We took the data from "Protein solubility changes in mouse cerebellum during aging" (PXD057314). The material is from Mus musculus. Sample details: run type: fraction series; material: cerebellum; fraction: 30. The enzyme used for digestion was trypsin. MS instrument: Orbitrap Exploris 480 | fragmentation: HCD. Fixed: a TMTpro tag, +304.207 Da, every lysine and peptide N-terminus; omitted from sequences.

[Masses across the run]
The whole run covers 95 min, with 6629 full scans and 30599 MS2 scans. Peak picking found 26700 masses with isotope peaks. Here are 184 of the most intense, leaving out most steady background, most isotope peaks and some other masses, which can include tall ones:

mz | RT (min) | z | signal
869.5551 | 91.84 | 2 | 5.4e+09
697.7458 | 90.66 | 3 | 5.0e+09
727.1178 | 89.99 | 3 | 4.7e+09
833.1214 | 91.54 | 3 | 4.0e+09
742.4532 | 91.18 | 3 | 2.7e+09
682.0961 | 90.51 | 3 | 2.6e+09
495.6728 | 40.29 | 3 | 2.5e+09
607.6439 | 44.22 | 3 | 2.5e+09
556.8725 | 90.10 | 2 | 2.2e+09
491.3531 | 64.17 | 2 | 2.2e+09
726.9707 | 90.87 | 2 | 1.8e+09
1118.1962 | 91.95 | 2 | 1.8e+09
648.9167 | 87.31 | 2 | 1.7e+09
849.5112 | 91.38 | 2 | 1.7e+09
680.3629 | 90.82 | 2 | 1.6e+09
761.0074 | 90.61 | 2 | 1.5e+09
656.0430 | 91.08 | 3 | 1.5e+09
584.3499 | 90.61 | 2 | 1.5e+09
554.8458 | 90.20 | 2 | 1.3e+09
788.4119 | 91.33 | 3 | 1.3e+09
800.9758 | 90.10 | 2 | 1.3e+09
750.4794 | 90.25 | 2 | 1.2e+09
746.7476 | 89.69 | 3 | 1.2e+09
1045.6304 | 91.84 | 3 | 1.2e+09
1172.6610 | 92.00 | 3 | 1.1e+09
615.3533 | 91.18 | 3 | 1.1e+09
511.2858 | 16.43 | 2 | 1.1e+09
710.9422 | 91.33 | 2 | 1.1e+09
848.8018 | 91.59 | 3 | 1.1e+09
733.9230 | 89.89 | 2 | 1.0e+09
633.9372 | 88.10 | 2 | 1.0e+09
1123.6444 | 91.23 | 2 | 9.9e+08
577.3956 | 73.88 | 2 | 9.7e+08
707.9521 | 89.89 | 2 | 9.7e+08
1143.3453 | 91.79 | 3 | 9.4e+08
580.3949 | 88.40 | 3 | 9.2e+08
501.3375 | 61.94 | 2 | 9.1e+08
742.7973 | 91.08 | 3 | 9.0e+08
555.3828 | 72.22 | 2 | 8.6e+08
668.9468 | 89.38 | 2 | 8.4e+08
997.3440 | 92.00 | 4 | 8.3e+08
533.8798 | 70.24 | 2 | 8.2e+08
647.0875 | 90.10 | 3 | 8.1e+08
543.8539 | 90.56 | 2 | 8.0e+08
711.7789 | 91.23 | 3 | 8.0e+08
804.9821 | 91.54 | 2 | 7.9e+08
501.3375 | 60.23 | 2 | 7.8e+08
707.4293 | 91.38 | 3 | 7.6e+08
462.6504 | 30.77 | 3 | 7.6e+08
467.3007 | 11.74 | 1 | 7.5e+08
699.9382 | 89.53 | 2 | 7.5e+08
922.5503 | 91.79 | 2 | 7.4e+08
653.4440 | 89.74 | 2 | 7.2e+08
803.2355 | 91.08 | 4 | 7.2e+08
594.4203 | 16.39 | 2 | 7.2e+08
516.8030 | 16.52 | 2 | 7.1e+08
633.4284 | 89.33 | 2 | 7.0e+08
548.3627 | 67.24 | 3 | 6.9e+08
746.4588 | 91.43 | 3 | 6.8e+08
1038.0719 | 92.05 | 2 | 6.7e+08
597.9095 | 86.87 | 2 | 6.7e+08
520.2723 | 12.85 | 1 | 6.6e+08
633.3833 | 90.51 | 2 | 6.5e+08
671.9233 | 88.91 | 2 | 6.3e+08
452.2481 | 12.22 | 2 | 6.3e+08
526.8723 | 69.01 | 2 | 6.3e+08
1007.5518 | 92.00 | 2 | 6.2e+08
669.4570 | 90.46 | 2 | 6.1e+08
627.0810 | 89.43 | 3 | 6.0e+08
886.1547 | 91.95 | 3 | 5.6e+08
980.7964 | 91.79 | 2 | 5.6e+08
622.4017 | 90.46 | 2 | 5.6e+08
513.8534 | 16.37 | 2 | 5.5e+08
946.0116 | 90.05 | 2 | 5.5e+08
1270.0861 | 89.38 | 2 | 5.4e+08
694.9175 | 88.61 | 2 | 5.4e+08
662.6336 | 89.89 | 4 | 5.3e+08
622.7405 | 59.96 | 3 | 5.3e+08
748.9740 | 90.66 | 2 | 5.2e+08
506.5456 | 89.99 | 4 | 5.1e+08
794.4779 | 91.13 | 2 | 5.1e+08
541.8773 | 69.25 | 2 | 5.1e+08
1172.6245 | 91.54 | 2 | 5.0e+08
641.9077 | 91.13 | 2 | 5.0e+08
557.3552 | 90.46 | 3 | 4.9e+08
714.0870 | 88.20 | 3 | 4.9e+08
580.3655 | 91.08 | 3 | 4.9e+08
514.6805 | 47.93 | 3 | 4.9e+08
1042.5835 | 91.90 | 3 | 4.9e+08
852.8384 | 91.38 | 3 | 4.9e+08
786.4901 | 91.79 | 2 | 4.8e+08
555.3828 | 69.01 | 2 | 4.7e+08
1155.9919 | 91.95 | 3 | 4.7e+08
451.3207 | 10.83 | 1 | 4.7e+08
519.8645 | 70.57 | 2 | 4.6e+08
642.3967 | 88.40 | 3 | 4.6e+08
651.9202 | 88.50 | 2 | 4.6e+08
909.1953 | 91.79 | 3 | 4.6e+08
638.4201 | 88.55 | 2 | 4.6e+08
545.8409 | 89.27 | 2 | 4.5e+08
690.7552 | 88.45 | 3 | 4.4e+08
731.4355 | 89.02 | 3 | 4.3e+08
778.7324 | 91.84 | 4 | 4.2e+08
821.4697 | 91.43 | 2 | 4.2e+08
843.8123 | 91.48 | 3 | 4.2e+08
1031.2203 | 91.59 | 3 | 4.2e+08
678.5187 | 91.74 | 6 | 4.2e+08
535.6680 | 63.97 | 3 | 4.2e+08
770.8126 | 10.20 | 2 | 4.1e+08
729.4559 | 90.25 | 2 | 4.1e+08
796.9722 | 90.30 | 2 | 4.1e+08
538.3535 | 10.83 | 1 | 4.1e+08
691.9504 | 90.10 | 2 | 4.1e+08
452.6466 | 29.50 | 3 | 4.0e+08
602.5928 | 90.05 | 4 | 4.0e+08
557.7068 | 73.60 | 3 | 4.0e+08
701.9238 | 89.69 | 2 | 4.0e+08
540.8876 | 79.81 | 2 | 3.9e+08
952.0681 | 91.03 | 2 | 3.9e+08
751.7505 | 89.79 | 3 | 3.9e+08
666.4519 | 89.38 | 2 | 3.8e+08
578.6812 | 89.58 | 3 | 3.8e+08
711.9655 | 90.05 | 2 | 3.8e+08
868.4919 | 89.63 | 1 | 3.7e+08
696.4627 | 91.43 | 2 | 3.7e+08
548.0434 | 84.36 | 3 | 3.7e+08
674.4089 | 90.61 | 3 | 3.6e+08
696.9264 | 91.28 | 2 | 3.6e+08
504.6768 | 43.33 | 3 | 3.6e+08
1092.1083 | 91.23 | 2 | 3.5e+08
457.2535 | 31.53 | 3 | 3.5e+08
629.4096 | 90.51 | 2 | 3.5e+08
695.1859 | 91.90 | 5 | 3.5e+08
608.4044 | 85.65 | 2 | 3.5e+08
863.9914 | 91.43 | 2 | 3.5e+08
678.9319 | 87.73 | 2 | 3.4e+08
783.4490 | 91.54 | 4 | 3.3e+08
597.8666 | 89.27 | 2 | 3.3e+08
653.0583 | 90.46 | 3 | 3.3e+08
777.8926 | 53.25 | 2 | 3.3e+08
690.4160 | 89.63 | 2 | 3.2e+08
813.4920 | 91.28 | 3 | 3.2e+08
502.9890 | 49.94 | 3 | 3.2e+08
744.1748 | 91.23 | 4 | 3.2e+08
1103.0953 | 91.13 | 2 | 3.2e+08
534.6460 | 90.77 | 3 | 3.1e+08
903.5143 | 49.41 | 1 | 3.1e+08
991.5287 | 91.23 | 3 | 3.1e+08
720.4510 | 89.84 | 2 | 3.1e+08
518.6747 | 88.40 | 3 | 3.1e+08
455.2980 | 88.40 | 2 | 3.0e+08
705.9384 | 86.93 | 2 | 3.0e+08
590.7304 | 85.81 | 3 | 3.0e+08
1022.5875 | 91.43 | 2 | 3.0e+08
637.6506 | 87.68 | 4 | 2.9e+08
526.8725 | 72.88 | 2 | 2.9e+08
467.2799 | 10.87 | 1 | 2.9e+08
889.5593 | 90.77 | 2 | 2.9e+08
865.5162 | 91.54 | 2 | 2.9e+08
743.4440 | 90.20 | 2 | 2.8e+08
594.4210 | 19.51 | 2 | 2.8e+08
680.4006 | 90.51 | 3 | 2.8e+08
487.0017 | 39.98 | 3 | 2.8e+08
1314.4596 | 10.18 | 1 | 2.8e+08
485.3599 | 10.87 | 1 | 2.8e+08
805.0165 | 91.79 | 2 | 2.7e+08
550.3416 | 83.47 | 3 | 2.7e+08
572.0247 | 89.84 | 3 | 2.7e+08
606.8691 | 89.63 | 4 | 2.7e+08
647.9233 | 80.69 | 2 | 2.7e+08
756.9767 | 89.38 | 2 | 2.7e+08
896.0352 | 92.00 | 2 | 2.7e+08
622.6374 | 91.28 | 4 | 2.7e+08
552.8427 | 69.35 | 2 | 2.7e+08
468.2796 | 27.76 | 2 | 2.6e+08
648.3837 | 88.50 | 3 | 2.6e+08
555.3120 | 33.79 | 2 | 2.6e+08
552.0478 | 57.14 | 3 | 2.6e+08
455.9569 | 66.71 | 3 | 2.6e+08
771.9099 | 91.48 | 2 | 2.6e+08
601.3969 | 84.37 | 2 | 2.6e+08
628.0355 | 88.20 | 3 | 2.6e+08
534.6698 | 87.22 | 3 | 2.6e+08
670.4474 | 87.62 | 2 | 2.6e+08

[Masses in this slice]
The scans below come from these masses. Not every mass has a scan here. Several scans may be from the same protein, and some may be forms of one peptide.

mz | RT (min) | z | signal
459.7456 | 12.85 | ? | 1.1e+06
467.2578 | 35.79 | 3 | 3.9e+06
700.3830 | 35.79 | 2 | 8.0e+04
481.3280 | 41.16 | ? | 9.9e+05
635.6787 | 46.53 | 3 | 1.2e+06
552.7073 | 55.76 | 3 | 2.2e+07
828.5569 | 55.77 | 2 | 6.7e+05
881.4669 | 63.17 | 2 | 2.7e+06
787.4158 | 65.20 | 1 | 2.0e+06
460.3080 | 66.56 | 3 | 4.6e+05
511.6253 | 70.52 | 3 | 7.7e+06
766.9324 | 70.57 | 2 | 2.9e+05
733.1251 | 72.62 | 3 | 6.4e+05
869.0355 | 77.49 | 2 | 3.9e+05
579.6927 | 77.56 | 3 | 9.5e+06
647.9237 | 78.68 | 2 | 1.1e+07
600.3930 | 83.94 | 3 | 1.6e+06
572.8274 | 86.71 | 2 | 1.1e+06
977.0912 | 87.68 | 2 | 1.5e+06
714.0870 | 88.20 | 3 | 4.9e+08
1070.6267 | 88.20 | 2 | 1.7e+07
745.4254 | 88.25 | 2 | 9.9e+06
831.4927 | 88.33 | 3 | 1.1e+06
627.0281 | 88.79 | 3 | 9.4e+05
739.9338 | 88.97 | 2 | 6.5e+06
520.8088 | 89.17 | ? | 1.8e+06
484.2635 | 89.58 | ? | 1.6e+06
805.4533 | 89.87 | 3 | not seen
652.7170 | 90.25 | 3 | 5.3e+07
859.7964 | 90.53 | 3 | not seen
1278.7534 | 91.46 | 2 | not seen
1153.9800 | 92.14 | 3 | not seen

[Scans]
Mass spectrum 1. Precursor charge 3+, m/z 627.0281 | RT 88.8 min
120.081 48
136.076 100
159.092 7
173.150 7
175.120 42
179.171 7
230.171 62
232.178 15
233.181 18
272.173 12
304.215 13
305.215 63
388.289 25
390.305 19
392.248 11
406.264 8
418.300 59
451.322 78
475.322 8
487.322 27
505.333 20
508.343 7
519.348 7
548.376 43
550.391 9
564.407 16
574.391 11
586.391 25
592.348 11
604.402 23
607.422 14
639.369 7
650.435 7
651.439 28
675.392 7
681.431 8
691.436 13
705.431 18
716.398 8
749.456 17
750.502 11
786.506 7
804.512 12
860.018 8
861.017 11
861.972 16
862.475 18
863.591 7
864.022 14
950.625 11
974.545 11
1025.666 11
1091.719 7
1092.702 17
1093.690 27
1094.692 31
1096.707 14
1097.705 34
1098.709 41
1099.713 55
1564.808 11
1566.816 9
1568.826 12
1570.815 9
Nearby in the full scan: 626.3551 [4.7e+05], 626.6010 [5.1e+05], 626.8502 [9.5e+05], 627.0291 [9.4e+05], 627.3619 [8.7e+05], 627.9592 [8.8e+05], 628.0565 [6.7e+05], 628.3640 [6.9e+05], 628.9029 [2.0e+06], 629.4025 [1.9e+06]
Explained peaks:
* 175.12 = y1
* 607.42 = y2
* 304.22 = y2^2+
* 418.30 = b1
* 519.35 = b2
* 705.43 = y3-NH3
* 390.31 = a1
* 120.08 = F immonium
* 305.22 = intact tag
Call: LTSSFVSMDKR
ID confidence: 90%
From: Terminal uridylyltransferase 4 (Tut4, B2RX14)

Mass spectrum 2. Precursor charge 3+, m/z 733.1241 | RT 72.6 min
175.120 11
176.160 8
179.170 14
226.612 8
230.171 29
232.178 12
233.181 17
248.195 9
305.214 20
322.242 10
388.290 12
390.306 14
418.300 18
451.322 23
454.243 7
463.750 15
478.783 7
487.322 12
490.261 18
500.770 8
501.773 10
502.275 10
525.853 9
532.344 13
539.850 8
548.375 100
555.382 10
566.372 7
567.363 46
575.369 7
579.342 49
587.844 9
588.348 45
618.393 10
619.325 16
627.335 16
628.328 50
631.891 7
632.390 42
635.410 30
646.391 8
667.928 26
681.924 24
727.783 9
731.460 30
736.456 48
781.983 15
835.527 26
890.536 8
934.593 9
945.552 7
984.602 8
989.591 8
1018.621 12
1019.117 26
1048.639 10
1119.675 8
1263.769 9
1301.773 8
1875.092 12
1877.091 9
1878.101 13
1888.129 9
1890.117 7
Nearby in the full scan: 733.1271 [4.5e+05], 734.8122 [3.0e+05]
Explained peaks:
* 451.32 = y1
* 548.38 = y2
* 635.41 = y3
* 736.46 = y4
* 835.53 = y5
* 934.59 = y6
* 1048.64 = y7
* 1119.68 = y8
* 890.54 = y11^2+
* 418.30 = b1
* 532.34 = b2
* 646.39 = b3
* 539.85 = b4^2+
* 575.37 = b5^2+
* 1263.77 = b6
* 632.39 = b6^2+
* 681.92 = b7^2+
* 731.46 = b8^2+
* 781.98 = b9^2+
* 390.31 = a1
* 618.39 = a3
* 305.21 = intact tag
Call: INNKANVVTSPK
ID confidence: 99%
From: Isoform 4 of Calcium/calmodulin-dependent protein kinase type II subunit delta (Camk2d, Q6PHZ2-5)

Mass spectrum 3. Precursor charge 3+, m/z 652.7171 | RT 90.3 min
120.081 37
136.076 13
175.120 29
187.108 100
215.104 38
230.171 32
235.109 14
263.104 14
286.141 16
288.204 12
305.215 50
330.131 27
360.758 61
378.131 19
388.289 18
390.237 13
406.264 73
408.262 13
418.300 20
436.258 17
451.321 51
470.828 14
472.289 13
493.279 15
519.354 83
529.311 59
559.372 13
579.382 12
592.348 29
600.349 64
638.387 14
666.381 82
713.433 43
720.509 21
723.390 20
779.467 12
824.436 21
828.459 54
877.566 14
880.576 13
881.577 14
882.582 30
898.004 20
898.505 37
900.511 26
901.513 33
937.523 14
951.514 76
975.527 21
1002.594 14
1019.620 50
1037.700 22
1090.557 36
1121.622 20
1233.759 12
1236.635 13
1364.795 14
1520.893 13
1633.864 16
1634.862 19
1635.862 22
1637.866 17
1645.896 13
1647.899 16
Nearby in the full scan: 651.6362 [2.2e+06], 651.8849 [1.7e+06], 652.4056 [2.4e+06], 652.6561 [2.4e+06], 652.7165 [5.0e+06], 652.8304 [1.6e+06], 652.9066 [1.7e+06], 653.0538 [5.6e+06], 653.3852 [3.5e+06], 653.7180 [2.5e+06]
Explained peaks:
* 451.32 = y1
* 720.51 = y3
* 360.76 = y3^2+
* 1019.62 = y6
* 1233.76 = y8
* 1364.80 = y9
* 1520.89 = y11
* 436.26 = b1
* 493.28 = b2
* 592.35 = b3
* 723.39 = b4
* 824.44 = b5
* 937.52 = b6
* 1236.64 = b9
* 1002.59 = y6-NH3
* 408.26 = a1
* 305.22 = intact tag
Call: MGVMTLPSDLRK
ID confidence: 99%
From: Liprin-alpha-2 (Ppfia2, Q8BSS9)

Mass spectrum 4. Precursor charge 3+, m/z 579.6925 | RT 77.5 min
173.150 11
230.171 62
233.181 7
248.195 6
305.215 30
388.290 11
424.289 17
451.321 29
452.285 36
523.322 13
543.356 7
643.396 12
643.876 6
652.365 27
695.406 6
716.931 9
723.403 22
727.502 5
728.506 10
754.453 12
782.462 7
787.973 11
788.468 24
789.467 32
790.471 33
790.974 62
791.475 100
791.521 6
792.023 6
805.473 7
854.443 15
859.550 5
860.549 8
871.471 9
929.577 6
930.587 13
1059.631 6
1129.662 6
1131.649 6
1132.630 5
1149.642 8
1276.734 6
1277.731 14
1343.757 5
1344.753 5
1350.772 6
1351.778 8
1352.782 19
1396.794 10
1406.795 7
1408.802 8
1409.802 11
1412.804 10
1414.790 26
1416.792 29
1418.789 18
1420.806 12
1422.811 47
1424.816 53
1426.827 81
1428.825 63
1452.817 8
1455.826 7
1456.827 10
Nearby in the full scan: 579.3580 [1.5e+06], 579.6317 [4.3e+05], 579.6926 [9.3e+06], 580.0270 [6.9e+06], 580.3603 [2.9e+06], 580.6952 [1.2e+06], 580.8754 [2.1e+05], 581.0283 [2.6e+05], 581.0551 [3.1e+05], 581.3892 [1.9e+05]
Explained peaks:
* 451.32 = y1
* 543.36 = y4^2+
* 643.40 = y6^2+
* 452.29 = b1
* 523.32 = b2
* 652.37 = b3
* 723.40 = b4
* 854.44 = b5
* 643.88 = b6^2+
* 424.29 = a1
* 695.41 = a4
* 305.22 = intact tag
Call: FAEAMKK
ID confidence: 99%
From: Succinate-semialdehyde dehydrogenase, mitochondrial (Aldh5a1, Q8BWF0)

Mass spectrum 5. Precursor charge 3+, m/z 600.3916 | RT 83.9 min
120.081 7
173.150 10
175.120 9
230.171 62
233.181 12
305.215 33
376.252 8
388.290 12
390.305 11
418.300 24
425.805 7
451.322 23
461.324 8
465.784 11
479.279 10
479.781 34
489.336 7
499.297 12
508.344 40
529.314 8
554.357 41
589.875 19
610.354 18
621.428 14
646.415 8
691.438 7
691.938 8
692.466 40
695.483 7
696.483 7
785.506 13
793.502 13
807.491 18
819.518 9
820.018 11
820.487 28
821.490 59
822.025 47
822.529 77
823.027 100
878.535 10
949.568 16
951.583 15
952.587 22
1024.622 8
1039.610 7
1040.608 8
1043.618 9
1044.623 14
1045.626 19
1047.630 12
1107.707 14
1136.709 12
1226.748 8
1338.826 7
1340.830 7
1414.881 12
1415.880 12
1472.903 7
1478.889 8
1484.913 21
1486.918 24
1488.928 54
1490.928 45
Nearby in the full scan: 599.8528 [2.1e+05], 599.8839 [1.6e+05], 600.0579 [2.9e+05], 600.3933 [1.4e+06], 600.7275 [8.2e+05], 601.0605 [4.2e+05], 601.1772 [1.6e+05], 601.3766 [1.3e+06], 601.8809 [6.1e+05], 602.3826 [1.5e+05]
Explained peaks:
* 451.32 = y1
* 508.34 = y2
* 621.43 = y3
* 692.47 = y4
* 807.49 = y5
* 878.54 = y6
* 949.57 = y7
* 691.44 = y8^2+
* 418.30 = b1
* 425.81 = b2^2+
* 461.32 = b3^2+
* 1107.71 = b5
* 554.36 = b5^2+
* 589.88 = b6^2+
* 646.42 = b7^2+
* 390.31 = a1
* 305.22 = intact tag
* 691.94 = y8^2+ 13C
Call: LKAADALGK
ID confidence: 99%
From: Stalled ribosome sensor GCN1 (Gcn1, E9PVA8)

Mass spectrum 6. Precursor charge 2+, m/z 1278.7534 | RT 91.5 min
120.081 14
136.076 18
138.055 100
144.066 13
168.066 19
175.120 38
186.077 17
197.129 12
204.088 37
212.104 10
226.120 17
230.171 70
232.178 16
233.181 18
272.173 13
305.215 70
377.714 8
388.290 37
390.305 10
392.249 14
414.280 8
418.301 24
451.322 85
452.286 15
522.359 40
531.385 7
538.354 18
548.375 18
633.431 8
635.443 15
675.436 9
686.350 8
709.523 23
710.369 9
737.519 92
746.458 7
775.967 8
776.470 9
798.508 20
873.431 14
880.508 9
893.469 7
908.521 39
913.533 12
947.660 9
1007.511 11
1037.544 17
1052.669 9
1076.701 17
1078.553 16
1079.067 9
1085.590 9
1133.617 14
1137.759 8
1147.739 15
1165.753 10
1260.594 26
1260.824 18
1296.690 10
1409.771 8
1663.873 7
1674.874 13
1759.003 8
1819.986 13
Explained peaks:
* 451.32 = y1
* 522.36 = y2
* 635.44 = y3
* 798.51 = y4
* 913.53 = y5
* 1133.62 = y7
* 1296.69 = y8
* 1409.77 = y9
* 1819.99 = y13
* 737.52 = b1
* 947.66 = b3
* 1076.70 = b4
* 1147.74 = b5
* 1260.82 = b6
* 1759.00 = b10
* 709.52 = a1
* 136.08 = Y immonium
* 305.22 = intact tag
Call: KPLEALYGYDYLAK
ID confidence: 99%
From: Serine hydrolase BPHL (Bphl, Q8R164)

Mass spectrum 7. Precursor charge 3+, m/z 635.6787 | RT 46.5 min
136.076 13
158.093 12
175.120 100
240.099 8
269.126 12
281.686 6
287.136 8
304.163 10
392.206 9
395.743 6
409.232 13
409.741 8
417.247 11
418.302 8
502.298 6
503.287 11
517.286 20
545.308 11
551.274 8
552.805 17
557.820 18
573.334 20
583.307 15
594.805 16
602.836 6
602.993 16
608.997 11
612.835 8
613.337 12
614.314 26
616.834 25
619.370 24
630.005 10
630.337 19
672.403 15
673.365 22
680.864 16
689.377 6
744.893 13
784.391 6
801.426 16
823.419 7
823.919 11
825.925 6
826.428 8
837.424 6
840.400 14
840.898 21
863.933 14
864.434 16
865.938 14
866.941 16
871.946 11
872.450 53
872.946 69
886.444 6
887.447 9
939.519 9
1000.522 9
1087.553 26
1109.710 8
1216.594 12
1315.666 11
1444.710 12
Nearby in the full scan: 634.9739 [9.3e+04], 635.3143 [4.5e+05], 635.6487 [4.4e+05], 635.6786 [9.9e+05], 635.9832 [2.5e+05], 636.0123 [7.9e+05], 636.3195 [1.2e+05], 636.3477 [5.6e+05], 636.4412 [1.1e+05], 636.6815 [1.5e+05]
Explained peaks:
* 175.12 = y1
* 304.16 = y2
* 417.25 = y3
* 545.31 = y4
* 673.37 = y5
* 801.43 = y6
* 1000.52 = y8
* 1087.55 = y9
* 1216.59 = y10
* 1315.67 = y11
* 1444.71 = y12
* 409.74 = b4^2+
* 517.29 = b6^2+
* 552.81 = b7^2+
* 616.83 = b8^2+
* 680.86 = b9^2+
* 744.89 = b10^2+
* 158.09 = y1-NH3
* 287.14 = y2-NH3
* 784.39 = y6-NH3
* 392.21 = y6-H2O^2+
* 573.33 = b2-NH3
* 672.40 = b3-NH3
* 630.01 = prec-NH3^3+
* 630.34 = prec-NH3^3+ 13C
Call: REVESQAQQQLER
ID confidence: 99%
From: Voltage-dependent L-type calcium channel subunit beta-3 (Cacnb3, P54285)

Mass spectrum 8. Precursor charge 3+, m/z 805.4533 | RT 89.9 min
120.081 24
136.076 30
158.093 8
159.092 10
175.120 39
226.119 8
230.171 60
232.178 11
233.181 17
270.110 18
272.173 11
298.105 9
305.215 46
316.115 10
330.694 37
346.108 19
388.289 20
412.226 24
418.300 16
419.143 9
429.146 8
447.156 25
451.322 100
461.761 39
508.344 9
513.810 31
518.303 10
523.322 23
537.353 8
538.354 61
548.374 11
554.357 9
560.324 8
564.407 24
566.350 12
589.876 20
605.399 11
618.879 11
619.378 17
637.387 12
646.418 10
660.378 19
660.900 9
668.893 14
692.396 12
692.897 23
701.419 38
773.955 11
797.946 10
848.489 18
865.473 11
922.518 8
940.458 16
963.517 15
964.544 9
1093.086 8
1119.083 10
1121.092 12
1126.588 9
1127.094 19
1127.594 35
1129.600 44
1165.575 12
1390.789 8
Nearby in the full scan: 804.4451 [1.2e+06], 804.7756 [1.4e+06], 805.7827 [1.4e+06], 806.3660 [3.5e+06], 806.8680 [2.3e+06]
Explained peaks:
* 451.32 = y1
* 566.35 = y2
* 637.39 = y3
* 865.47 = y5
* 964.54 = y6
* 523.32 = b2
* 660.38 = b3
* 330.69 = b3^2+
* 412.23 = b4^2+
* 922.52 = b5
* 461.76 = b5^2+
* 518.30 = b6^2+
* 619.38 = y3-H2O
* 120.08 = F immonium
* 136.08 = Y immonium
* 305.22 = intact tag
Call: FAHYVITSQVVNNADK
ID confidence: 99%
From: Inter-alpha-trypsin inhibitor heavy chain H1 (Itih1, Q61702)

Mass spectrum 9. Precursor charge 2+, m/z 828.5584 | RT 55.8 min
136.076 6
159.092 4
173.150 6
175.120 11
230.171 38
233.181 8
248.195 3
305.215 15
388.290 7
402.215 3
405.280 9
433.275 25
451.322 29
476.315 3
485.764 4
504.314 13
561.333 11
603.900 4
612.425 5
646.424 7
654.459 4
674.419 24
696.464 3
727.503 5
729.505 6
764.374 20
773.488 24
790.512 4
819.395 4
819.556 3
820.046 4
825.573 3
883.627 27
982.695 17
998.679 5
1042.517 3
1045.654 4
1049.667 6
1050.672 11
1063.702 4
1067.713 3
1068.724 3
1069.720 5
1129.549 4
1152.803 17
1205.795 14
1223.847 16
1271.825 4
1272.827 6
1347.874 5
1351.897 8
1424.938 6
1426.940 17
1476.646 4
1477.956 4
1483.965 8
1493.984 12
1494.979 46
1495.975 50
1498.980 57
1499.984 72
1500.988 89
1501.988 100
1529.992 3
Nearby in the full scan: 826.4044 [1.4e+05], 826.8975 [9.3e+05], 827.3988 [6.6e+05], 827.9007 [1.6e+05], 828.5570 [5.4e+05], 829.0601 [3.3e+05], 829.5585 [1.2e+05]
Explained peaks:
* 451.32 = y1
* 883.63 = y2
* 982.70 = y3
* 1152.80 = y5
* 1223.85 = y6
* 612.43 = y6^2+
* 433.28 = b1
* 504.31 = b2
* 561.33 = b3
* 674.42 = b4
* 773.49 = b5
* 1205.80 = b6
* 405.28 = a1
* 476.32 = a2
* 646.42 = a4
* 819.56 = prec-H2O^2+
* 820.05 = prec-NH3^2+
* 305.22 = intact tag
Call: QAGLVKK
ID confidence: 99%
From: V-type proton ATPase subunit B, brain isoform (Atp6v1b2, P62814) (or a close relative)

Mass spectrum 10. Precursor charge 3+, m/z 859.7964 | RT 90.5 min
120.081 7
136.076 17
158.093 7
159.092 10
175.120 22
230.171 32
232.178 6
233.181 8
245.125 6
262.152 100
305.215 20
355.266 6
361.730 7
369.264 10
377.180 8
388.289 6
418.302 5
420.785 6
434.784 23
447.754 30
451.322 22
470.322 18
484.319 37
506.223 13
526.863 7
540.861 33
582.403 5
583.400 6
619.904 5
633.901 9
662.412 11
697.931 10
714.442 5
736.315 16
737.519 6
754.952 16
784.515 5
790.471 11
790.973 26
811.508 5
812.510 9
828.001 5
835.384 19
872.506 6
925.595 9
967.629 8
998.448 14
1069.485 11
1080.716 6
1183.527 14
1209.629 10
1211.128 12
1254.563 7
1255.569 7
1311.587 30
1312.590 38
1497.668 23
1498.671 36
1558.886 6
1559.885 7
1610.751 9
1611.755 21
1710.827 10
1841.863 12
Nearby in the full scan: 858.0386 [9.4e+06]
Explained peaks:
* 175.12 = y1
* 262.15 = y2
* 377.18 = y3
* 506.22 = y4
* 736.32 = y6
* 835.38 = y7
* 998.45 = y8
* 1069.49 = y9
* 1183.53 = y10
* 1254.56 = y11
* 1311.59 = y12
* 1497.67 = y13
* 1610.75 = y14
* 737.52 = b1
* 369.26 = b1^2+
* 434.78 = b2^2+
* 967.63 = b3
* 484.32 = b3^2+
* 1080.72 = b4
* 540.86 = b4^2+
* 633.90 = b5^2+
* 662.41 = b6^2+
* 697.93 = b7^2+
* 754.95 = b8^2+
* 790.47 = b9^2+
* 158.09 = y1-NH3
* 245.13 = y2-NH3
* 136.08 = Y immonium
* 159.09 = W immonium
* 305.22 = intact tag
* 1255.57 = y11 13C
* 1312.59 = y12 13C
* 1498.67 = y13 13C
Call: KMVIWGANAYVTEEDSR
ID confidence: 99%
From: Serine hydrolase BPHL (Bphl, Q8R164)

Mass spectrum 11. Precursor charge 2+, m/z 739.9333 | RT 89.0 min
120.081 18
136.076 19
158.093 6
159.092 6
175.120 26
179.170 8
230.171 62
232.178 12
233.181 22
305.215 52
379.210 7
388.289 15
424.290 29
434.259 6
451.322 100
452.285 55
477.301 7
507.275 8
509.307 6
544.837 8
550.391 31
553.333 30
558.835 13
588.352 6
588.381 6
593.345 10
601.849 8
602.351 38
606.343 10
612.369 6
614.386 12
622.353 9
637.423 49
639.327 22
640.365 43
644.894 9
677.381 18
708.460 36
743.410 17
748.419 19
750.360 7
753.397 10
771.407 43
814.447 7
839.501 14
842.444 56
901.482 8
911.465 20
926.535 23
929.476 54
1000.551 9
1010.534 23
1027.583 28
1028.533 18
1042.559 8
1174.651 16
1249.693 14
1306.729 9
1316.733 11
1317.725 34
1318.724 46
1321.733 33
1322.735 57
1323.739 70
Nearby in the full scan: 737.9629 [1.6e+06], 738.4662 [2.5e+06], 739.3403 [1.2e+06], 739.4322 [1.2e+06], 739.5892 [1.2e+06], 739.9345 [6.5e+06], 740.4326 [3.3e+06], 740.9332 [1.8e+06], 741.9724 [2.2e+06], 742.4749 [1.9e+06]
Explained peaks:
* 451.32 = y1
* 550.39 = y2
* 637.42 = y3
* 708.46 = y4
* 839.50 = y5
* 926.54 = y6
* 1027.58 = y7
* 452.29 = b1
* 553.33 = b2
* 640.37 = b3
* 771.41 = b4
* 842.44 = b5
* 929.48 = b6
* 622.35 = b3-H2O
* 753.40 = b4-H2O
* 911.47 = b6-H2O
* 1010.53 = b7-H2O
* 424.29 = a1
* 612.37 = a3
* 743.41 = a4
* 814.45 = a5
* 901.48 = a6
* 120.08 = F immonium
* 305.22 = intact tag
Call: FTSMASVK
ID confidence: 99%
From: FAT atypical cadherin 1 (Fat1, A0A1L1SQU7)

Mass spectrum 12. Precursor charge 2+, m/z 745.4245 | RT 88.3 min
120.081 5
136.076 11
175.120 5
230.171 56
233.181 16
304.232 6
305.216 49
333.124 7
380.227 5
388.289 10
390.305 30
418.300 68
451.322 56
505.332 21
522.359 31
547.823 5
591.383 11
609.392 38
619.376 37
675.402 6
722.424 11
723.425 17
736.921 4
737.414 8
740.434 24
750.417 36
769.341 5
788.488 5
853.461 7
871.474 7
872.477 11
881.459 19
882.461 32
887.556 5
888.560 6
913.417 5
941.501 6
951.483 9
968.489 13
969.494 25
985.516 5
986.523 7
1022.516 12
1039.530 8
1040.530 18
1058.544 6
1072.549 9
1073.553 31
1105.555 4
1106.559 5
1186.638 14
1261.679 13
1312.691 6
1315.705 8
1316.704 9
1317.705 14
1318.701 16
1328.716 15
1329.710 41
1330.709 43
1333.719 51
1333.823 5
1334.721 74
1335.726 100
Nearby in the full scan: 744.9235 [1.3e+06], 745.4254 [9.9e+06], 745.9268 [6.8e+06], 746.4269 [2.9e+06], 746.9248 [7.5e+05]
Explained peaks:
* 451.32 = y1
* 522.36 = y2
* 609.39 = y3
* 740.43 = y4
* 871.47 = y5
* 985.52 = y6
* 1072.55 = y7
* 418.30 = b1
* 505.33 = b2
* 619.38 = b3
* 750.42 = b4
* 881.46 = b5
* 968.49 = b6
* 1039.53 = b7
* 722.42 = y4-H2O
* 853.46 = y5-H2O
* 390.31 = a1
* 591.38 = a3
* 333.12 = internal SNM
* 305.22 = intact tag
Call: LSNMMSAK
ID confidence: 99%
From: Sphingosine-1-phosphate lyase 1 (Sgpl1, Q8R0X7)

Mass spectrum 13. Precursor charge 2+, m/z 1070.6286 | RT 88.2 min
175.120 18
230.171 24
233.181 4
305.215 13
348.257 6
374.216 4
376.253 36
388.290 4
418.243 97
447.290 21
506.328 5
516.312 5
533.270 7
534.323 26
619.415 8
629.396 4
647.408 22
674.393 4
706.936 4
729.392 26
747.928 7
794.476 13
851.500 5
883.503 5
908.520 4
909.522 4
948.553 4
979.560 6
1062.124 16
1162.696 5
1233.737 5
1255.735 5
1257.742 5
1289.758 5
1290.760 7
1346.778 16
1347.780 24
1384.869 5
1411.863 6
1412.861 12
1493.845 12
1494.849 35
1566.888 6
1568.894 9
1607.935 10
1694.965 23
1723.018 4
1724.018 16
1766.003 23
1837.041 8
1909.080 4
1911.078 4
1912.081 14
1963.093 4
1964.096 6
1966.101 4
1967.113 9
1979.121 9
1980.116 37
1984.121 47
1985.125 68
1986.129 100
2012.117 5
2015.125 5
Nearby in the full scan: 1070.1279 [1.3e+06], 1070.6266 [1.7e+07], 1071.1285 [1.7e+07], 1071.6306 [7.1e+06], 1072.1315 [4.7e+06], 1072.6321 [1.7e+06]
Explained peaks:
* 175.12 = y1
* 418.24 = y4
* 533.27 = y5
* 729.39 = y7
* 1289.76 = y10
* 1346.78 = y11
* 1493.85 = y12
* 376.25 = b1
* 447.29 = b2
* 534.32 = b3
* 647.41 = b4
* 794.48 = b5
* 851.50 = b6
* 908.52 = b7
* 979.56 = b8
* 1411.86 = b9
* 1723.02 = b12
* 516.31 = b3-H2O
* 629.40 = b4-H2O
* 348.26 = a1
* 506.33 = a3
* 619.42 = a4
* 305.22 = intact tag
* 909.52 = b7 13C
* 1290.76 = y10 13C
* 1347.78 = y11 13C
Call: AASIFGGAKPVDTAAR
ID confidence: 99%
From: Eukaryotic translation initiation factor 4B (Eif4b, Q8BGD9)

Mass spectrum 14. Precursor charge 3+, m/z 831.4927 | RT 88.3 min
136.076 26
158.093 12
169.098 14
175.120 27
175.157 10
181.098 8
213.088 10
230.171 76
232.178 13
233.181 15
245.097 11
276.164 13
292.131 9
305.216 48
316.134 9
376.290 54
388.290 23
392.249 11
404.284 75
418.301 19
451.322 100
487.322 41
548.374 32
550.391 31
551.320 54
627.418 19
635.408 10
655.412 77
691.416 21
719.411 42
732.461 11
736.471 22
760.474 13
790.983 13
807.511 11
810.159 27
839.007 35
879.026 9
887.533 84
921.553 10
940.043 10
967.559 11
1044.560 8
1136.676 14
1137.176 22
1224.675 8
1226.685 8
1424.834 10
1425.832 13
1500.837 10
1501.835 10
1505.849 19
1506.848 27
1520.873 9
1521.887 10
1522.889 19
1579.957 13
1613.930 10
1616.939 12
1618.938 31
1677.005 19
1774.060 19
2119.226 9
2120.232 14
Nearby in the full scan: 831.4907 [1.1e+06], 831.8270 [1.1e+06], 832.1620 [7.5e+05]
Explained peaks:
* 451.32 = y1
* 550.39 = y2
* 736.47 = y3
* 807.51 = y4
* 921.55 = y5
* 1579.96 = y8
* 1677.01 = y9
* 839.01 = y9^2+
* 1774.06 = y10
* 887.53 = y10^2+
* 404.28 = b1
* 551.32 = b2
* 719.41 = b4
* 879.03 = y10-NH3^2+
* 487.32 = b2-CH4SO
* 655.41 = b4-CH4SO
* 376.29 = a1
* 691.42 = a4
* 810.16 = prec-CH4SO^3+
* 169.10 = internal PA
* 245.10 = internal M(ox)P
* 316.13 = internal M(ox)PA
* 627.42 = internal PPK
* 967.56 = internal PPPKEN
* 305.22 = intact tag
Call: VM(ox)PAPPPKENAWVK
ID confidence: 99%
From: Eukaryotic translation initiation factor 4B (Eif4b, Q8BGD9)

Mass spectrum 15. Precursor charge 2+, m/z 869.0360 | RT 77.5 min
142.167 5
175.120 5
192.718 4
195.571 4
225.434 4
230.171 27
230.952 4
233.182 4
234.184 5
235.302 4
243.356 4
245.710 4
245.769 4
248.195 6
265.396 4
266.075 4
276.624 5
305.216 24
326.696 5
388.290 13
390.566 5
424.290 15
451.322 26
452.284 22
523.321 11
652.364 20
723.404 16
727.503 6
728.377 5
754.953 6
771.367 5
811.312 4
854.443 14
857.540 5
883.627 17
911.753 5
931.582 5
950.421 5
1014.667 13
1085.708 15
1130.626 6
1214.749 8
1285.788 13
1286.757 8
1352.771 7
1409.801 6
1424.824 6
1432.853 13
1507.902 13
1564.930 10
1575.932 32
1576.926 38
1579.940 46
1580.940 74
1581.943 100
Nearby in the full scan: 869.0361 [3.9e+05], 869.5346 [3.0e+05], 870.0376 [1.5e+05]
Same neutral mass as scan 4, in a different charge state and at about the same time. Recurring here: scan 4's b1, b2, b3, b4, b5 and y1.
Explained peaks:
* 451.32 = y1
* 883.63 = y2
* 1014.67 = y3
* 1085.71 = y4
* 1214.75 = y5
* 1285.79 = y6
* 452.28 = b1
* 523.32 = b2
* 652.36 = b3
* 723.40 = b4
* 854.44 = b5
* 1286.76 = b6
* 424.29 = a1
* 305.22 = intact tag
Call: FAEAMKK
ID confidence: 99%
From: Succinate-semialdehyde dehydrogenase, mitochondrial (Aldh5a1, Q8BWF0)

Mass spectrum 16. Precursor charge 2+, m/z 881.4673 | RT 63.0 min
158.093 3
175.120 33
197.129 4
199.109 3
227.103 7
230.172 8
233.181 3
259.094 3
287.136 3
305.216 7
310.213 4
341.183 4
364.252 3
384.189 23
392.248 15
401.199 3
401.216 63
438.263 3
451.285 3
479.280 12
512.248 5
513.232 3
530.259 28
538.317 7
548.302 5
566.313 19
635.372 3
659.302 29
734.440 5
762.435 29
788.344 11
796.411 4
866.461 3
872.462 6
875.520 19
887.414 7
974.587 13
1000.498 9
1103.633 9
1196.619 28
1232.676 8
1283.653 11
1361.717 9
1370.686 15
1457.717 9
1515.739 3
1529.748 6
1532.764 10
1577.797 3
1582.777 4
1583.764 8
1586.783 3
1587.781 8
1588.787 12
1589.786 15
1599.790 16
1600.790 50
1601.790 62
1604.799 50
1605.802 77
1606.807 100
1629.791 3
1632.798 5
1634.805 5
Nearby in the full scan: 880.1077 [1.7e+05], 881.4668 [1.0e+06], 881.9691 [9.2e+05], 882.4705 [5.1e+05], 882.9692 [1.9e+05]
Explained peaks:
* 175.12 = y1
* 401.22 = y3
* 530.26 = y4
* 659.30 = y5
* 788.34 = y6
* 887.41 = y7
* 1000.50 = y8
* 1196.62 = y10
* 1283.65 = y11
* 1370.69 = y12
* 392.25 = b1
* 479.28 = b2
* 566.31 = b3
* 762.44 = b5
* 875.52 = b6
* 974.59 = b7
* 1103.63 = b8
* 1232.68 = b9
* 1361.72 = b10
* 158.09 = y1-NH3
* 287.14 = y2-NH3
* 384.19 = y3-NH3
* 512.25 = y4-H2O
* 513.23 = y4-NH3
* 548.30 = b3-H2O
* 364.25 = a1
* 451.29 = a2
* 538.32 = a3
* 734.44 = a5
* 872.46 = prec-H2O^2+
* 197.13 = internal PV
* 199.11 = internal EP-CO
* 227.10 = internal EP
* 259.09 = internal EE
* 310.21 = internal PVL
* 305.22 = intact tag
Call: SSSPVLVEEEPER
ID confidence: 99%
From: Phosphatase and actin regulator 4 (Phactr4, Q501J7)

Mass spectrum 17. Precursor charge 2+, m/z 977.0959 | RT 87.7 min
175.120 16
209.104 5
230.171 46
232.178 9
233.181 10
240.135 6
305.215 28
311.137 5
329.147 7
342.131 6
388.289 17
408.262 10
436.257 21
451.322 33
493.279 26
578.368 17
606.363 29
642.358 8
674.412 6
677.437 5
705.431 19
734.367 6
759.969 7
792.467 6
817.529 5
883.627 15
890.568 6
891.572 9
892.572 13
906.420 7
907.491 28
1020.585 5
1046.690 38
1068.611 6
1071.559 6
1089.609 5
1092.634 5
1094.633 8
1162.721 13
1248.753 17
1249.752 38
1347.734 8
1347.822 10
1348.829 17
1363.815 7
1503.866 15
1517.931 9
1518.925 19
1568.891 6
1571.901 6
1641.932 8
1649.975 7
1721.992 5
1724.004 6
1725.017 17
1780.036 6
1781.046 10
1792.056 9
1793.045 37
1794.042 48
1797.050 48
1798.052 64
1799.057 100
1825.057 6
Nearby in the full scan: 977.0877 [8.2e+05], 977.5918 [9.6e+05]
Explained peaks:
* 451.32 = y1
* 883.63 = y2
* 1046.69 = y3
* 1248.75 = y5
* 1347.82 = y6
* 674.41 = y6^2+
* 1517.93 = y8
* 436.26 = b1
* 493.28 = b2
* 606.36 = b3
* 705.43 = b4
* 792.47 = b5
* 907.49 = b6
* 408.26 = a1
* 578.37 = a3
* 677.44 = a4
* 305.22 = intact tag
Call: MGIVSDYKK
ID confidence: 99%
From: Ubiquitin-like modifier-activating enzyme 5 (Uba5, Q8VE47)

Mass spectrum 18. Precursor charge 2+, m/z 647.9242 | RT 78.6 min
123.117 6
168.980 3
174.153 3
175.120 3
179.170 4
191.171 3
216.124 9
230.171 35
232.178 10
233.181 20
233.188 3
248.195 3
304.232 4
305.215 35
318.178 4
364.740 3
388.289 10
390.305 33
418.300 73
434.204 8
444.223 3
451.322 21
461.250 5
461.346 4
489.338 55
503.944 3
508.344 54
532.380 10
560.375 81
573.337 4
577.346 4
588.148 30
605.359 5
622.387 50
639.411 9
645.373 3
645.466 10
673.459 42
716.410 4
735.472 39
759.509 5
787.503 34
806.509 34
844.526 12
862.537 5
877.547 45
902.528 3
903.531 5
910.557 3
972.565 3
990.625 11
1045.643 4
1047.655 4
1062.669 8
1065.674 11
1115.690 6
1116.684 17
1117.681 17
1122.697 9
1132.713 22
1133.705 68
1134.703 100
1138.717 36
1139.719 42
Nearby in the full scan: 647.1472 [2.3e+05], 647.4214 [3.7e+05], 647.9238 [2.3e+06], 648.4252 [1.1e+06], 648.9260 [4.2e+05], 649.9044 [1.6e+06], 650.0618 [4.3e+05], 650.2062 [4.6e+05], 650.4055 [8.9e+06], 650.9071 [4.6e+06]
Explained peaks:
* 451.32 = y1
* 508.34 = y2
* 622.39 = y3
* 735.47 = y4
* 806.51 = y5
* 877.55 = y6
* 418.30 = b1
* 489.34 = b2
* 560.38 = b3
* 673.46 = b4
* 787.50 = b5
* 844.53 = b6
* 605.36 = y3-NH3
* 390.31 = a1
* 461.35 = a2
* 532.38 = a3
* 645.47 = a4
* 759.51 = a5
* 639.41 = prec-NH3^2+
* 305.22 = intact tag
Call: LAALNGK
ID confidence: 99%
From: Neural cell adhesion molecule 1 (Ncam1, P13595)

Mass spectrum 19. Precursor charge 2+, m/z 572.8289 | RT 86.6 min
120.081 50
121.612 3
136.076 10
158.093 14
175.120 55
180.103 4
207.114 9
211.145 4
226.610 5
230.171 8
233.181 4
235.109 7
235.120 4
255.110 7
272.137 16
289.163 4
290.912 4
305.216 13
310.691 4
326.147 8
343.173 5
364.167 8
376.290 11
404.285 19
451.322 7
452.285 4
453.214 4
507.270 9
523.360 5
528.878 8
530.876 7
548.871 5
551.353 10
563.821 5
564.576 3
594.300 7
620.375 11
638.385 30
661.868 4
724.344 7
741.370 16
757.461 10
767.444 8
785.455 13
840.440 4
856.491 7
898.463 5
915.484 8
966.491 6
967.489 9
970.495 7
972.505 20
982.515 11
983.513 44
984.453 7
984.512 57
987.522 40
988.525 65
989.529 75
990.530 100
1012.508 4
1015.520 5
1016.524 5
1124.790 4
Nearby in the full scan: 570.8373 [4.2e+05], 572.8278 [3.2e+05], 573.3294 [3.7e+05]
Explained peaks:
* 175.12 = y1
* 289.16 = y2
* 507.27 = y4
* 594.30 = y5
* 741.37 = y6
* 404.29 = b1
* 551.35 = b2
* 638.39 = b3
* 785.46 = b4
* 856.49 = b5
* 158.09 = y1-NH3
* 272.14 = y2-NH3
* 343.17 = y3-NH3
* 724.34 = y6-NH3
* 620.38 = b3-H2O
* 767.44 = b4-H2O
* 376.29 = a1
* 523.36 = a2
* 757.46 = a4
* 563.82 = prec-H2O^2+
* 453.21 = internal FSFA
* 120.08 = F immonium
* 305.22 = intact tag
Call: VFSFANR
ID confidence: 99%
From: Bone morphogenetic protein receptor type-2 (Bmpr2, O35607)

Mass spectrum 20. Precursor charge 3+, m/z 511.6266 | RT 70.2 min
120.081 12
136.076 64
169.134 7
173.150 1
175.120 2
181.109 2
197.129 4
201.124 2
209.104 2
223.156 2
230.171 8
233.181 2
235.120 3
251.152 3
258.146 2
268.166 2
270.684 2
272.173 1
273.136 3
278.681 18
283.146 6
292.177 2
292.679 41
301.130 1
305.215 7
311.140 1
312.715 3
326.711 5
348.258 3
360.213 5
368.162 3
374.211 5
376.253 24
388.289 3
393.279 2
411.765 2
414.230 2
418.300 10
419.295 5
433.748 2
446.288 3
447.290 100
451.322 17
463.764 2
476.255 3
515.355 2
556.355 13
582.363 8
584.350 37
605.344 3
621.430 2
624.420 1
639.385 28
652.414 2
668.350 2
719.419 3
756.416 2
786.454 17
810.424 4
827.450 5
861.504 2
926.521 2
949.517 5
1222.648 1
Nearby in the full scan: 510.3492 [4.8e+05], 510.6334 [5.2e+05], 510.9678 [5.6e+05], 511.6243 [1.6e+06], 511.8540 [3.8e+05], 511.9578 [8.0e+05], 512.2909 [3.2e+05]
Explained peaks:
* 451.32 = y1
* 582.36 = y2
* 639.39 = y3
* 786.45 = y4
* 949.52 = y5
* 376.25 = b1
* 447.29 = b2
* 584.35 = b3
* 292.68 = b3^2+
* 374.21 = b4^2+
* 476.26 = b6^2+
* 348.26 = a1
* 419.30 = a2
* 556.36 = a3
* 181.11 = internal AH-CO
* 209.10 = internal AH
* 273.14 = internal HY-CO
* 283.15 = internal YF-CO
* 301.13 = internal HY
* 311.14 = internal YF
* 368.16 = internal YFG
* 120.08 = F immonium
* 136.08 = Y immonium
* 305.22 = intact tag
Call: AAHYFGMK
ID confidence: 99%
From: Sphingosine-1-phosphate lyase 1 (Sgpl1, Q8R0X7)

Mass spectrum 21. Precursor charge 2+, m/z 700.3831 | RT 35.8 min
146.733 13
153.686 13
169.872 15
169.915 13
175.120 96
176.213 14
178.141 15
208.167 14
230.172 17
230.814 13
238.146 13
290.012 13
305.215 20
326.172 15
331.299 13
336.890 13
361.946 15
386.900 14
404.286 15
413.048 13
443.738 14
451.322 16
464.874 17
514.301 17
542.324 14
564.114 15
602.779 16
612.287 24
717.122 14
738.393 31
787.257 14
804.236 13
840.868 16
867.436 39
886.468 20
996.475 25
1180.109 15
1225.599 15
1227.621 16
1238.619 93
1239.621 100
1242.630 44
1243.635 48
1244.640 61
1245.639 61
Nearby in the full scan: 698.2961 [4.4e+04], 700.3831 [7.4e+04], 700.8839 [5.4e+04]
Explained peaks:
* 175.12 = y1
* 514.30 = y4
* 738.39 = y6
* 867.44 = y7
* 996.48 = y8
* 404.29 = b1
* 886.47 = b5
* 443.74 = b5^2+
* 305.22 = intact tag
Call: VEEHSPLER
ID confidence: 98%
From: Voltage-dependent L-type calcium channel subunit beta-3 (Cacnb3, P54285)

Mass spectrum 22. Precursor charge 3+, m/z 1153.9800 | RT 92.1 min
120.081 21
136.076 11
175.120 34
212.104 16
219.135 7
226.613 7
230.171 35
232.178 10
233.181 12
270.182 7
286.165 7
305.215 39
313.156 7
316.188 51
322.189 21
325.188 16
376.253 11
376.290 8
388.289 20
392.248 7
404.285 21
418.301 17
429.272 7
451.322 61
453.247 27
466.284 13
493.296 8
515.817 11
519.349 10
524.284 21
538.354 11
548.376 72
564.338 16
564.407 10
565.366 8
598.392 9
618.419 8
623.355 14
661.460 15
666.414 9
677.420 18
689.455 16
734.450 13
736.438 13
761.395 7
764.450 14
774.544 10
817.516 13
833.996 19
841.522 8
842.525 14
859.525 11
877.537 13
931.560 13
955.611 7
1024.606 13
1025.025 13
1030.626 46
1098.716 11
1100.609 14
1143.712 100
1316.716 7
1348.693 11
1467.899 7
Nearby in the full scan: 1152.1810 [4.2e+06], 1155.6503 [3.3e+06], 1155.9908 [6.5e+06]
Explained peaks:
* 451.32 = y1
* 538.35 = y2
* 666.41 = y3
* 1098.72 = y4
* 392.25 = b1
* 493.30 = b2
* 564.34 = b3
* 677.42 = b4
* 764.45 = b5
* 877.54 = b6
* 1024.61 = b7
* 1316.72 = b9
* 859.53 = b6-H2O
* 120.08 = F immonium
* 136.08 = Y immonium
* 305.22 = intact tag
Call: STAISLFYELSENDLNFIKQSK
ID confidence: 99%
From: Elongation factor 2 (Eef2, P58252)

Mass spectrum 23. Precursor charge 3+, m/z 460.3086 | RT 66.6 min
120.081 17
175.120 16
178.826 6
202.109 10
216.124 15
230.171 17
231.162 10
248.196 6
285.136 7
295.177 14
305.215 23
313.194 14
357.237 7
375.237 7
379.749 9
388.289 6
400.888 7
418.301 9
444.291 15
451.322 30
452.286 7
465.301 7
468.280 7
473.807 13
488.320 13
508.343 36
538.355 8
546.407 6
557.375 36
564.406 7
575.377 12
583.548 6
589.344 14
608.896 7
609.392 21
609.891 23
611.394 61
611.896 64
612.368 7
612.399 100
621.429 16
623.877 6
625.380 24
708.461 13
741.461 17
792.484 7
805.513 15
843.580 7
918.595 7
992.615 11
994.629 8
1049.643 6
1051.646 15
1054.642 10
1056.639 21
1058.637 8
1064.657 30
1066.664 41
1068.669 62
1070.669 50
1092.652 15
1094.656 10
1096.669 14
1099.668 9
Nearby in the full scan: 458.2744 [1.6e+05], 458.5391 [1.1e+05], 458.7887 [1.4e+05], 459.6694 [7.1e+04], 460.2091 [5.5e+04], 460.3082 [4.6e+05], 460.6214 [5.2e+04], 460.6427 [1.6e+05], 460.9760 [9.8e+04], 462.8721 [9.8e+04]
Explained peaks:
* 451.32 = y1
* 508.34 = y2
* 621.43 = y3
* 708.46 = y4
* 805.51 = y5
* 918.60 = y6
* 231.16 = b1^2+
* 379.75 = b4^2+
* 557.38 = b2-NH3
* 741.46 = b4-NH3
* 546.41 = a2
* 305.22 = intact tag
Call: RLPSLGK
ID confidence: 99%
From: Terminal uridylyltransferase 4 (Tut4, B2RX14)

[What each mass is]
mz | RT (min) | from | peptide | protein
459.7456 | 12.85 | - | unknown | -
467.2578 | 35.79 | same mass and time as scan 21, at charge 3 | VEEHSPLER | Cacnb3
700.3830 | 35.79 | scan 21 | VEEHSPLER | Cacnb3
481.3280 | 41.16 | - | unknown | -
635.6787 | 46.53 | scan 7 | REVESQAQQQLER | Cacnb3
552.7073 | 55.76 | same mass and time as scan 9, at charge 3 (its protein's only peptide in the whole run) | QAGLVKK | Atp6v1b2 (or a close relative) (rests on one peptide)
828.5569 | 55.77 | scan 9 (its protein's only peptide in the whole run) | QAGLVKK | Atp6v1b2 (or a close relative) (rests on one peptide)
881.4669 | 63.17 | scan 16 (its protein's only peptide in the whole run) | SSSPVLVEEEPER | Phactr4 (rests on one peptide)
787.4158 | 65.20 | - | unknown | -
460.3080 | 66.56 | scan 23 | RLPSLGK | Tut4
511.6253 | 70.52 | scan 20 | AAHYFGMK | Sgpl1
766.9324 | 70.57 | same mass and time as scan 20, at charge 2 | AAHYFGMK | Sgpl1
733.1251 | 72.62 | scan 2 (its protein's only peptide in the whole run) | INNKANVVTSPK | Camk2d (rests on one peptide)
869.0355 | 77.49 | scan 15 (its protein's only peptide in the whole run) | FAEAMKK | Aldh5a1 (rests on one peptide)
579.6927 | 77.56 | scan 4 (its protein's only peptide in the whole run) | FAEAMKK | Aldh5a1 (rests on one peptide)
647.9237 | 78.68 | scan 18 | LAALNGK | Ncam1
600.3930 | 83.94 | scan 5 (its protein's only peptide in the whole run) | LKAADALGK | Gcn1 (rests on one peptide)
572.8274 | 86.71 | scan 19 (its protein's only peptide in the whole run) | VFSFANR | Bmpr2 (rests on one peptide)
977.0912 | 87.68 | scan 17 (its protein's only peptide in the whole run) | MGIVSDYKK | Uba5 (rests on one peptide)
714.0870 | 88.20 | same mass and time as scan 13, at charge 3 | AASIFGGAKPVDTAAR | Eif4b
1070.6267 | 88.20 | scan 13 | AASIFGGAKPVDTAAR | Eif4b
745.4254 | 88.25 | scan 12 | LSNMMSAK | Sgpl1
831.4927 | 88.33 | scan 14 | VM(ox)PAPPPKENAWVK | Eif4b
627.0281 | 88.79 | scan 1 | LTSSFVSMDKR | Tut4
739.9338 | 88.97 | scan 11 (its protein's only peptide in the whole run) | FTSMASVK | Fat1 (rests on one peptide)
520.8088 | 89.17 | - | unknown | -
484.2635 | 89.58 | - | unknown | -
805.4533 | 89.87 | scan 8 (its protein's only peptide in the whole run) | FAHYVITSQVVNNADK | Itih1 (rests on one peptide)
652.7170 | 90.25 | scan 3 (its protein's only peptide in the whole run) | MGVMTLPSDLRK | Ppfia2 (rests on one peptide)
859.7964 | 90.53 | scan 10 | KMVIWGANAYVTEEDSR | Bphl
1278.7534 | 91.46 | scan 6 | KPLEALYGYDYLAK | Bphl
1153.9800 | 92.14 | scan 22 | STAISLFYELSENDLNFIKQSK | Eef2

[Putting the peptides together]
- Scans 1 and 23: 2 peptides of Terminal uridylyltransferase 4 (Tut4, B2RX14). These scans cover residues 204-214 and 1191-1197 of its 1644 residues.
- Scans 6 and 10: 2 peptides of Serine hydrolase BPHL (Bphl, Q8R164). These scans cover residues 158-174 and 191-204 of its 291 residues.
- Scans 7 and 21: 2 peptides of Voltage-dependent L-type calcium channel subunit beta-3 (Cacnb3, P54285). These scans cover residues 42-54 and 389-397 of its 484 residues.
- Scans 12 and 20: 2 peptides of Sphingosine-1-phosphate lyase 1 (Sgpl1, Q8R0X7). These scans cover residues 248-255 and 463-470 of its 568 residues.
- Scans 13 and 14: 2 peptides of Eukaryotic translation initiation factor 4B (Eif4b, Q8BGD9). These scans cover residues 357-372 and 473-486 of its 611 residues.